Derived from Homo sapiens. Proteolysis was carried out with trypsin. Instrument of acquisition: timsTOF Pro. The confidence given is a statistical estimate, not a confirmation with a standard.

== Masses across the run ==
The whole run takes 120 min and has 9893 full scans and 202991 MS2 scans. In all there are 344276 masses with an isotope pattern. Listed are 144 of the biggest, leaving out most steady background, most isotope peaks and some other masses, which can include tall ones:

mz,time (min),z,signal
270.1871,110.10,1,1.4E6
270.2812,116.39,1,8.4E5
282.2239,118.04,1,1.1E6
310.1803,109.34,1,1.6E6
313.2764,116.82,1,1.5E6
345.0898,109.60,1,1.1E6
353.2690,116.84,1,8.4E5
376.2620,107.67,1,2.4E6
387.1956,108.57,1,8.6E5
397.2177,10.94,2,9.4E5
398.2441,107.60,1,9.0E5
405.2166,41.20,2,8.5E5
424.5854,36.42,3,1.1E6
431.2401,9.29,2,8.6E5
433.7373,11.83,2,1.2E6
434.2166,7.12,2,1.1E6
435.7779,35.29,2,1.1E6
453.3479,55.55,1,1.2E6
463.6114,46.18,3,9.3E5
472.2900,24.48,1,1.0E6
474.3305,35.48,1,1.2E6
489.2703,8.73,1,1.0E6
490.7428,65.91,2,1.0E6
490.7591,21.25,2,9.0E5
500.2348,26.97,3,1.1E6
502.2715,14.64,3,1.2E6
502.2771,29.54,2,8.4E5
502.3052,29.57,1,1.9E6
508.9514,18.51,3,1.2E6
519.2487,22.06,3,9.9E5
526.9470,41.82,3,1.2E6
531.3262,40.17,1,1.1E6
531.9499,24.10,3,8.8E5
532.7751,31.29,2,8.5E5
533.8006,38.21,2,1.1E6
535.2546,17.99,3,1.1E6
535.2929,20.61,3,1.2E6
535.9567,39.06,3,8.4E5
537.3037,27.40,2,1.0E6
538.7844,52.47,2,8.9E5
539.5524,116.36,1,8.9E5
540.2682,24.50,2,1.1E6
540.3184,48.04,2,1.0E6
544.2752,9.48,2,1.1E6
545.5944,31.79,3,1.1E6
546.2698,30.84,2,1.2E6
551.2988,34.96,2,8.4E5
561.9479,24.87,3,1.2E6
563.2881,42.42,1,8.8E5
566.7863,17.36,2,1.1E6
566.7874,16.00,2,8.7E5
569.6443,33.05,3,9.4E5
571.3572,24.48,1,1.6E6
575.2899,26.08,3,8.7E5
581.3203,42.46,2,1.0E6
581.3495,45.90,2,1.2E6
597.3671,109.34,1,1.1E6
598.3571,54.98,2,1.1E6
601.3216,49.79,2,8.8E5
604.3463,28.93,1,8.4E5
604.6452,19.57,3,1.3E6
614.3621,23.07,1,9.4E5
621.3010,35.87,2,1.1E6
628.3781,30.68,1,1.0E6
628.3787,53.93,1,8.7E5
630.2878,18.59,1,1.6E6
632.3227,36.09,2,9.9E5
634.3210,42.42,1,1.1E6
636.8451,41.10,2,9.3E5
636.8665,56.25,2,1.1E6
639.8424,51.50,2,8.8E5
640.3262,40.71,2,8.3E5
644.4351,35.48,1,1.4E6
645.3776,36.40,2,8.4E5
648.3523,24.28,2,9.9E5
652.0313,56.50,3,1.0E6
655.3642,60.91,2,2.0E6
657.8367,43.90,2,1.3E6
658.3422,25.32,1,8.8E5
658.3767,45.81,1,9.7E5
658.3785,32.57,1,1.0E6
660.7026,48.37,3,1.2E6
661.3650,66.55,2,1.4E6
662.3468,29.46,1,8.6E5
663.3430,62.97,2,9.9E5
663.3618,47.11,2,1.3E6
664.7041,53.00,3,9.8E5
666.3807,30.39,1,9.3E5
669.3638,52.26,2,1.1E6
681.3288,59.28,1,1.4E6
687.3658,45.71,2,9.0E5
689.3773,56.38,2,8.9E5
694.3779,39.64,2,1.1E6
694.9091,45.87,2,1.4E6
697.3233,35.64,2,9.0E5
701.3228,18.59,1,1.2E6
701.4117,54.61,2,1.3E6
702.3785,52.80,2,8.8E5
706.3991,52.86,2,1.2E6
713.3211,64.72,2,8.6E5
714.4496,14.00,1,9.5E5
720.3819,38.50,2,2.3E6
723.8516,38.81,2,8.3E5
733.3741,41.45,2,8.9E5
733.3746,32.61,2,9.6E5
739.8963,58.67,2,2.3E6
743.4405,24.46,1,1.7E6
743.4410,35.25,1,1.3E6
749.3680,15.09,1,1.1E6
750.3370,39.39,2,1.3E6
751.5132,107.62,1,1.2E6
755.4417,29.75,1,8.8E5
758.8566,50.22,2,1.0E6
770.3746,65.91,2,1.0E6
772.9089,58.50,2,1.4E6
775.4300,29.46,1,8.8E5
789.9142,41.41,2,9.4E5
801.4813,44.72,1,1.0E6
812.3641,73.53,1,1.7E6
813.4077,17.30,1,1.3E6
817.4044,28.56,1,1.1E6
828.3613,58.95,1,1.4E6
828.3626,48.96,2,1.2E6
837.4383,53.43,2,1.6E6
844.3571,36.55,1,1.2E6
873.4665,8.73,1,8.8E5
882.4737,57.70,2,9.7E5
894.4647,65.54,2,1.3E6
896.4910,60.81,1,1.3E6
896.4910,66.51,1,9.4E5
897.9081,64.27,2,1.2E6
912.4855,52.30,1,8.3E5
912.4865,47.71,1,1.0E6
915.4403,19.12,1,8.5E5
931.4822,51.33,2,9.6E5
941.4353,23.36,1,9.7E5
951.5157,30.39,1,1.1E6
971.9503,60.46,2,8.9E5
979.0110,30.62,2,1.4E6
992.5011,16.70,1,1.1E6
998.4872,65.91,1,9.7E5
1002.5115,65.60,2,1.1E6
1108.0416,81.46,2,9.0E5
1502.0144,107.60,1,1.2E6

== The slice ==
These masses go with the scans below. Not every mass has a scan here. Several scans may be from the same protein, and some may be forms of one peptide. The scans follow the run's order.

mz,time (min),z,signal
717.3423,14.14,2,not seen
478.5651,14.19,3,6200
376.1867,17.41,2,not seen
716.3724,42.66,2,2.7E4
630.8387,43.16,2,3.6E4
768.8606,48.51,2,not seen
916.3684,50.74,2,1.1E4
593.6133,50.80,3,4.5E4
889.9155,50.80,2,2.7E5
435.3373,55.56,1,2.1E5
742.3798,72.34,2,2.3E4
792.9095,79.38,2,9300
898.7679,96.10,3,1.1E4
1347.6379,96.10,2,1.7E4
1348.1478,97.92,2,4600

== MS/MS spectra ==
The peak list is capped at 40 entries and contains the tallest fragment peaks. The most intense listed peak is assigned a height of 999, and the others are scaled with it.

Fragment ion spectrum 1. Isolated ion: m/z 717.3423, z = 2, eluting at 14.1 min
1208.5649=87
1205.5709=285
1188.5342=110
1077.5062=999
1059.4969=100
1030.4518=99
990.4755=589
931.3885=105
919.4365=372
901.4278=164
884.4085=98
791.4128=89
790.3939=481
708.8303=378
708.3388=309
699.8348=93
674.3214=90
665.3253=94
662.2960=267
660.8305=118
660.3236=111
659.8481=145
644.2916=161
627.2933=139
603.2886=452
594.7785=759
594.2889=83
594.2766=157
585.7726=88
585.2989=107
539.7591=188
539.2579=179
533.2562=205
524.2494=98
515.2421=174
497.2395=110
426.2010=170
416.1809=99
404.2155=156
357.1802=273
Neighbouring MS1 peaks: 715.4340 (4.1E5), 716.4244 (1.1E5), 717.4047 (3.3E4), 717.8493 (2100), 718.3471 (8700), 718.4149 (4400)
Top candidate: DLQSAEKEEQEK
Confidence: high
Annotated peaks: y3 404.2155 | y4 533.2562 | y5 662.2960 | y6 790.3939 | y7 919.4365 | y8 990.4755 | y9 1077.5062 | y9^2 539.2579 | y10 1205.5709 | y10^2 603.2886 | b3 357.1802 | b5 515.2421 | b6 644.2916 | b8 901.4278 | y9-H2O 1059.4969 | y10-NH3 1188.5342 | y10-H2O^2 594.2766 | y10-NH3^2 594.7785 | b4-H2O 426.2010 | b5-H2O 497.2395 | b8-NH3 884.4085 | precursor-H2O^2 708.3388 | precursor-NH3^2 708.8303 | QSAE internal 416.1809 | y9^2 13C 539.7591

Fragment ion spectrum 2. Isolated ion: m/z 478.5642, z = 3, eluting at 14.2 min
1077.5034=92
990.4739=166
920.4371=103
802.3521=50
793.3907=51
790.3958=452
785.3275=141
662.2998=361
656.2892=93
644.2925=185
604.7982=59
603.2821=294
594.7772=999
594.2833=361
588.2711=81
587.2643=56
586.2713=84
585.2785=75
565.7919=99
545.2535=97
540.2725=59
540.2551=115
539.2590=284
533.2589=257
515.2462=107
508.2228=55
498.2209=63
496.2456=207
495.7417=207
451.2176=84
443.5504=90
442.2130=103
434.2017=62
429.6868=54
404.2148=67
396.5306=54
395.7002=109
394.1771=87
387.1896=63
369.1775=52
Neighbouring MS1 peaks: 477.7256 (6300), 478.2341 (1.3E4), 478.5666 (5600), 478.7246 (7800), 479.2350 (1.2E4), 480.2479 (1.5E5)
Same neutral mass as scan 1, in a different charge state and at about the same time. Shared peaks include that scan's y3, y4, y5, y6, y8, y9, y9^2 and y10^2.
Top candidate: DLQSAEKEEQEK
Confidence: high
Annotated peaks: y3 404.2148 | y4 533.2589 | y5 662.2998 | y6 790.3958 | y6^2 395.7002 | y8 990.4739 | y8^2 495.7417 | y9 1077.5034 | y9^2 539.2590 | y10^2 603.2821 | b5 515.2462 | b6 644.2925 | b8^2 451.2176 | y3-NH3 387.1896 | y10-H2O^2 594.2833 | y10-NH3^2 594.7772 | b5-NH3 498.2209 | b8-H2O^2 442.2130 | y8^2 13C 496.2456

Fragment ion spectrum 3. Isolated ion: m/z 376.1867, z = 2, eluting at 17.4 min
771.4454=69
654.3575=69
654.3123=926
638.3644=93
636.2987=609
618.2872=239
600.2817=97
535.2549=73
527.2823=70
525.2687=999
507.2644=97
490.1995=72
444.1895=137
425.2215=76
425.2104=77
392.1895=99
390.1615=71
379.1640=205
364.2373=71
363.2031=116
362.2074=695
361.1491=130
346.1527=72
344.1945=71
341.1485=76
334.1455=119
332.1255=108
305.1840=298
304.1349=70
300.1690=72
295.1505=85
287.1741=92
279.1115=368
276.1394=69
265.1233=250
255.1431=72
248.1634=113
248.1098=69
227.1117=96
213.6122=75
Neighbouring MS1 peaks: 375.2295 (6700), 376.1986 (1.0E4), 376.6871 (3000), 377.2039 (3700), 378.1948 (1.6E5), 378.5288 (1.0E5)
Top candidate: PEYGGTK
Confidence: high
Annotated peaks: y2 248.1634 | y3 305.1840 | y4 362.2074 | y5 525.2687 | y6 654.3123 | b3 390.1615 | y3-H2O 287.1741 | y4-H2O 344.1945 | y5-H2O 507.2644 | y6-H2O 636.2987 | YGGT internal 379.1640

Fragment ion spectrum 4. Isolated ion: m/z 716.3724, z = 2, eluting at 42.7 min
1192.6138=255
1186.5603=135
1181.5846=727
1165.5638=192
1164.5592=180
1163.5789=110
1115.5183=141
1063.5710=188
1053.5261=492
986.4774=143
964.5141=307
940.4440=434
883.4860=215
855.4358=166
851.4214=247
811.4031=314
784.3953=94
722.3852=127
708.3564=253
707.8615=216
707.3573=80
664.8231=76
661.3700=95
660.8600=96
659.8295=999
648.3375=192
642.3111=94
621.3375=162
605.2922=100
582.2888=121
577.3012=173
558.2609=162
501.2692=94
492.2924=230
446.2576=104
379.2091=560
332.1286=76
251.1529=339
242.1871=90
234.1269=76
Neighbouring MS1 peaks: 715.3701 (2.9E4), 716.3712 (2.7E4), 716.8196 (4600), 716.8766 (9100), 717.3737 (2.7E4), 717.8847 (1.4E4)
Top candidate: IHQIEYAMEAVK
Confidence: high
Annotated peaks: y4 446.2576 | y5 577.3012 | y6 648.3375 | y7 811.4031 | y8 940.4440 | y9 1053.5261 | y10 1181.5846 | y11^2 659.8295 | b2 251.1529 | b3 379.2091 | b4 492.2924 | b5 621.3375 | b6 784.3953 | b7 855.4358 | b8 986.4774 | b9 1115.5183 | b9^2 558.2609 | b10 1186.5603 | y10-H2O 1163.5789 | y10-NH3 1164.5592 | y10-H2O^2 582.2888 | precursor-H2O^2 707.3573 | precursor-NH3^2 707.8615 | AME internal 332.1286 | y10-NH3 13C 1165.5638

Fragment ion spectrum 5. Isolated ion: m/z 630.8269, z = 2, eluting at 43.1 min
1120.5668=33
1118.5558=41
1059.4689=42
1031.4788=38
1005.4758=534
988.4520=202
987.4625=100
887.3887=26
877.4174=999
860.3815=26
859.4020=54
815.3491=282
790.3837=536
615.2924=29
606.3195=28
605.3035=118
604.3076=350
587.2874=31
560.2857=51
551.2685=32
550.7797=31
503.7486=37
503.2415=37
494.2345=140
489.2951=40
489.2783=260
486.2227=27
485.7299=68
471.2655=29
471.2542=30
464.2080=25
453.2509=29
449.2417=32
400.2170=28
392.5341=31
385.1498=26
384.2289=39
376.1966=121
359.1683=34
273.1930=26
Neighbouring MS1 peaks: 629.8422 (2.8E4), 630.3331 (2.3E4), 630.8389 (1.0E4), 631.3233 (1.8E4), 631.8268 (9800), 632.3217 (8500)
Top candidate: AAIQSWDINSR
Confidence: high
Annotated peaks: y3 376.1966 | y4 489.2783 | y5 604.3076 | y6 790.3837 | y7 877.4174 | y8 1005.4758 | y8^2 503.2415 | y9 1118.5558 | b4 384.2289 | b5 471.2542 | y3-NH3 359.1683 | y4-H2O 471.2655 | y5-NH3 587.2874 | y7-H2O 859.4020 | y7-NH3 860.3815 | y8-H2O 987.4625 | y8-NH3 988.4520 | y8-H2O^2 494.2345 | y9-H2O^2 550.7797 | y9-NH3^2 551.2685 | b5-H2O 453.2509 | AIQS internal 400.2170

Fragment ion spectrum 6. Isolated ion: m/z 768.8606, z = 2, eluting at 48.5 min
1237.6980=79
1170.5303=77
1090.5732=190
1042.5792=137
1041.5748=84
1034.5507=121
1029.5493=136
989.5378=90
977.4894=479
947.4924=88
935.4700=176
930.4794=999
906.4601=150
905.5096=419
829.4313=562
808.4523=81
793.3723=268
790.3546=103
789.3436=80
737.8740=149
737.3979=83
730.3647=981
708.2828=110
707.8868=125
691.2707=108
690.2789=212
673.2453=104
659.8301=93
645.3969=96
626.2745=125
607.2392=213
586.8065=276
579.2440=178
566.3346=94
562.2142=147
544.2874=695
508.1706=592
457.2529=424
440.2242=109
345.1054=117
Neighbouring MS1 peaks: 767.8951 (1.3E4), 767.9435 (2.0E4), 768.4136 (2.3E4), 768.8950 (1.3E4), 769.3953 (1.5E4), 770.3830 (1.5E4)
Top candidate: YDNDVTVWSPQGR
Confidence: high
Annotated peaks: y4 457.2529 | y5 544.2874 | y6 730.3647 | y7 829.4313 | y8 930.4794 | y9 1029.5493 | b4 508.1706 | b5 607.2392 | b6 708.2828 | y4-NH3 440.2242 | b6-H2O 690.2789 | b7-H2O 789.3436 | a5 579.2440 | DND internal 345.1054

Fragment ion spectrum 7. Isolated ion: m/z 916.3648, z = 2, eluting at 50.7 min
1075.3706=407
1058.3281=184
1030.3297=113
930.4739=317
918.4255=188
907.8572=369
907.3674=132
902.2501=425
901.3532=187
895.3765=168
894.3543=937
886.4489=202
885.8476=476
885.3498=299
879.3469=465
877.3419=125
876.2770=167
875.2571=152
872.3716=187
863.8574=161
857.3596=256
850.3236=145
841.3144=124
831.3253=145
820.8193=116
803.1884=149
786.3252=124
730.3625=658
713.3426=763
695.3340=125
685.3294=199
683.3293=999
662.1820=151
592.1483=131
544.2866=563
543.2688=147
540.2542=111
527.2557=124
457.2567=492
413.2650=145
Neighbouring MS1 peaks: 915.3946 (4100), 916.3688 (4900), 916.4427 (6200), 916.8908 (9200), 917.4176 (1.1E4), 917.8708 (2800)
Top candidate: NQYDNDVTVWSPQGR + an iron(III) ion in place of three protons (+52.911 Da) (site open)
Confidence: low
Annotated peaks: y4 457.2567 | y5 544.2866 | y6 730.3625 | y8 930.4739 | b6 803.1884 | b7 902.2501 | y5-NH3 527.2557 | y6-NH3 713.3426 | y14-H2O^2 850.3236 | precursor-H2O^2 907.3674 | precursor-NH3^2 907.8572

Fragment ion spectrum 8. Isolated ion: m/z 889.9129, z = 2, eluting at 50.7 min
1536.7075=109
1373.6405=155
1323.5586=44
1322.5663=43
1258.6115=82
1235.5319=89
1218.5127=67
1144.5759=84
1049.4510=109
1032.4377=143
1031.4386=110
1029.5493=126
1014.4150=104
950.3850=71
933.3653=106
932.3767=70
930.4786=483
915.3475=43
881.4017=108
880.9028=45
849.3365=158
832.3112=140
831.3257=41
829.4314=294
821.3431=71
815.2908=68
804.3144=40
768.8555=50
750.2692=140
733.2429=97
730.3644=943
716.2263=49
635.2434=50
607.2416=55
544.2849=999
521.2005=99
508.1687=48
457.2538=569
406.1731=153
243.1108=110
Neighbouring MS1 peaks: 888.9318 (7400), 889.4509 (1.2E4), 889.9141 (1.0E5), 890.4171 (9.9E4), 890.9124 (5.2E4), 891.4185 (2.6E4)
Compared with scan 6, the neutral mass is about 242.10 Da heavier. Shared peaks include that scan's y4, y5, y6, y7, y8 and y9. Shifted by that mass: that scan's b4 to 750.2692 (b6 here), b5 to 849.3365 (b7 here), b6 to 950.3850 (b8 here).
Top candidate: NQYDNDVTVWSPQGR
Confidence: high
Annotated peaks: y4 457.2538 | y5 544.2849 | y6 730.3644 | y7 829.4314 | y8 930.4786 | y9 1029.5493 | y10 1144.5759 | y11 1258.6115 | y12 1373.6405 | y13 1536.7075 | y13^2 768.8555 | b2 243.1108 | b3 406.1731 | b4 521.2005 | b5 635.2434 | b6 750.2692 | b7 849.3365 | b8 950.3850 | b9 1049.4510 | b10 1235.5319 | b11 1322.5663 | b6-NH3 733.2429 | b7-H2O 831.3257 | b7-NH3 832.3112 | b8-H2O 932.3767 | b8-NH3 933.3653 | b9-H2O 1031.4386 | b10-NH3 1218.5127 | a7 821.3431 | precursor-H2O^2 880.9028 | precursor-NH3^2 881.4017 | YDND internal 508.1687 | b11 13C 1323.5586

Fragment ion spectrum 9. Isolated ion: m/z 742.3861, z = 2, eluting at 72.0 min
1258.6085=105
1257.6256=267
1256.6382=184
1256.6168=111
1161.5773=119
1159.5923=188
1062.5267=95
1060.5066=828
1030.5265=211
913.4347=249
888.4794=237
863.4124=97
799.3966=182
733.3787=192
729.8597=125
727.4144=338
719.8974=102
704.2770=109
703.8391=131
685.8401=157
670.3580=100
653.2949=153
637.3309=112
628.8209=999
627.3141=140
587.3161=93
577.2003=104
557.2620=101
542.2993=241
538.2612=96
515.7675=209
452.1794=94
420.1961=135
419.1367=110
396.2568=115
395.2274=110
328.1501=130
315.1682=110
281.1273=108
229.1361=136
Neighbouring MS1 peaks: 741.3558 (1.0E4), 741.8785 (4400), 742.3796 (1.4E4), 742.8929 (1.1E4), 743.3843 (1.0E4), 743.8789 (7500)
Top candidate: LNPVFNEQFTFK
Confidence: high
Annotated peaks: y3 395.2274 | y4 542.2993 | y5 670.3580 | y6 799.3966 | y7 913.4347 | y8 1060.5066 | y9 1159.5923 | y10 1256.6382 | y10^2 628.8209 | y11^2 685.8401 | precursor-H2O^2 733.3787

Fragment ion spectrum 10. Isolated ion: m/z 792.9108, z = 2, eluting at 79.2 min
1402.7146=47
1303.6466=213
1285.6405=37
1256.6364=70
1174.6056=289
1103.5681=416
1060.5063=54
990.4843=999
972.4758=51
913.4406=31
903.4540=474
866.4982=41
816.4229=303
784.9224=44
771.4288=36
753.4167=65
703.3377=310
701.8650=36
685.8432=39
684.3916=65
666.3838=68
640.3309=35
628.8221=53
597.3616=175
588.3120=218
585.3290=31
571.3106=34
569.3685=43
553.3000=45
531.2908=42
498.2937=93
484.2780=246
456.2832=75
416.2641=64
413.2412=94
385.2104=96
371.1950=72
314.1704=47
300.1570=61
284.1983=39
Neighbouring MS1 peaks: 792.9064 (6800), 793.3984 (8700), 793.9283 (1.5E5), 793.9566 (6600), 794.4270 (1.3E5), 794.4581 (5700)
Relative to scan 9, the neutral mass is about 101.05 Da heavier. Recurring here: that scan's y7, y8, y10, y10^2 and y11^2.
Top candidate: TLNPVFNEQFTFK
Confidence: fairly high
Annotated peaks: y7 913.4406 | y8 1060.5063 | y10 1256.6364 | y10^2 628.8221 | y11^2 685.8432

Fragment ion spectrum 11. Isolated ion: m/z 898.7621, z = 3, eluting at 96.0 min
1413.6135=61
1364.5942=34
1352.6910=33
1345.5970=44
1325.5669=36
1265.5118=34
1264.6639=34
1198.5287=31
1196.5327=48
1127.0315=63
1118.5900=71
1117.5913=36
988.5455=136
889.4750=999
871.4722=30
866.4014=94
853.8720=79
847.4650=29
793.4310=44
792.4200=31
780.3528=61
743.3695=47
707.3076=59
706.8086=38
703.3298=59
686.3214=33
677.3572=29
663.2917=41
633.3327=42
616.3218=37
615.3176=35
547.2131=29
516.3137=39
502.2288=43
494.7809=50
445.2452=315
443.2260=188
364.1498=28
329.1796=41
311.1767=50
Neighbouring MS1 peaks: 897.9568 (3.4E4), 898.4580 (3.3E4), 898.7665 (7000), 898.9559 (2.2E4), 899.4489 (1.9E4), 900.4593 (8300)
Top candidate: NTLNPYYNESFSFEVPFEQIQK
Confidence: high
Annotated peaks: y4 516.3137 | y6 792.4200 | y7 889.4750 | y7^2 445.2452 | y8 988.5455 | y8^2 494.7809 | y9 1117.5913 | y10 1264.6639 | b3 329.1796 | b4 443.2260 | b6 703.3298 | b7 866.4014 | b10 1196.5327 | y7-H2O 871.4722 | b3-H2O 311.1767 | b6-NH3 686.3214 | b11-H2O 1325.5669 | b12-NH3 1413.6135 | ESF internal 364.1498 | PFEQ internal 502.2288 | PFEQI internal 615.3176 | PFEQIQ internal 743.3695

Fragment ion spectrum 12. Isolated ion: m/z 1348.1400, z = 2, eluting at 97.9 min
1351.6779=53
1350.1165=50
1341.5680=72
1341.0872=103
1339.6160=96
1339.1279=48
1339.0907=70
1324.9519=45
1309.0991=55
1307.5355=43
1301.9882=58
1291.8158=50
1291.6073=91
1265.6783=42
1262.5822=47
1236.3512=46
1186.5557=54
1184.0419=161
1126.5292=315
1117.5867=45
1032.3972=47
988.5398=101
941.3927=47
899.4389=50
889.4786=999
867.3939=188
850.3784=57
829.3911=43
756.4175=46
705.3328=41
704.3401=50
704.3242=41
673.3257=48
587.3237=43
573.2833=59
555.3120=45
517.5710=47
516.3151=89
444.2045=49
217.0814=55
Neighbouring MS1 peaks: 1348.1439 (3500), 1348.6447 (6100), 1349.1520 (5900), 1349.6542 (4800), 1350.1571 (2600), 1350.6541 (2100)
Compared with scan 11, this peptide measures about 1.00 Da heavier. Shared peaks include that scan's y4, y7, y8 and y9. Shifted by that mass: scan 11's b6 to 704.3242, b7 to 867.3939.
Top candidate: N(deam)TLNPYYNESFSFEVPFEQIQK
Confidence: low
Alternative assignments: NTLN(deam)PYYNESFSFEVPFEQIQK, very low
Annotated peaks, assuming the first: y4 516.3151 | y7 889.4786 | y8 988.5398 | y9 1117.5867 | y11 1351.6779 | y18^2 1126.5292 | b2 217.0814 | b4 444.2045 | b6 704.3242 | b7 867.3939 | precursor-H2O^2 1339.1279 | precursor-NH3^2 1339.6160

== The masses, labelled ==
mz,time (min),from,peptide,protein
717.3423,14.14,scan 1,DLQSAEKEEQEK,SYT1
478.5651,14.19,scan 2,DLQSAEKEEQEK,SYT1
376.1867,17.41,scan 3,PEYGGTK,HSPE1
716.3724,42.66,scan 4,IHQIEYAMEAVK,PSMA1
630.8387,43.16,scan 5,AAIQSWDINSR,ZER1
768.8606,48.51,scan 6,YDNDVTVWSPQGR,PSMA1
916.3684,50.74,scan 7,NQYDNDVTVWSPQGR with an iron(III) ion in place of three protons (+52.911 Da); the site is not settled (only a guess),"PSMA1, if the peptide is right"
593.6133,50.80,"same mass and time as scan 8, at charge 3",NQYDNDVTVWSPQGR,PSMA1
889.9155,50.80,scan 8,NQYDNDVTVWSPQGR,PSMA1
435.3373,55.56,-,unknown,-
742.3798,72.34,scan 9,LNPVFNEQFTFK,SYT1
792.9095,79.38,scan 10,TLNPVFNEQFTFK,SYT1
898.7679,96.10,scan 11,NTLNPYYNESFSFEVPFEQIQK,SYT1
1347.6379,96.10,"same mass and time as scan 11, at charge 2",NTLNPYYNESFSFEVPFEQIQK,SYT1
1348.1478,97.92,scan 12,N(deam)TLNPYYNESFSFEVPFEQIQK (site uncertain),SYT1

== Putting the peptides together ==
- Scans 1, 2, 9, 10, 11 and 12: 4 peptides of Synaptotagmin-1 (SYT1, P21579). These scans cover residues 202-214, 262-273 and 334-355 of its 422 residues.
- Scans 4, 6 and 8: 3 peptides of Proteasome subunit alpha type-1 (PSMA1, P25786). These scans cover residues 4-30 of its 263 residues. Scan 7 may belong here too.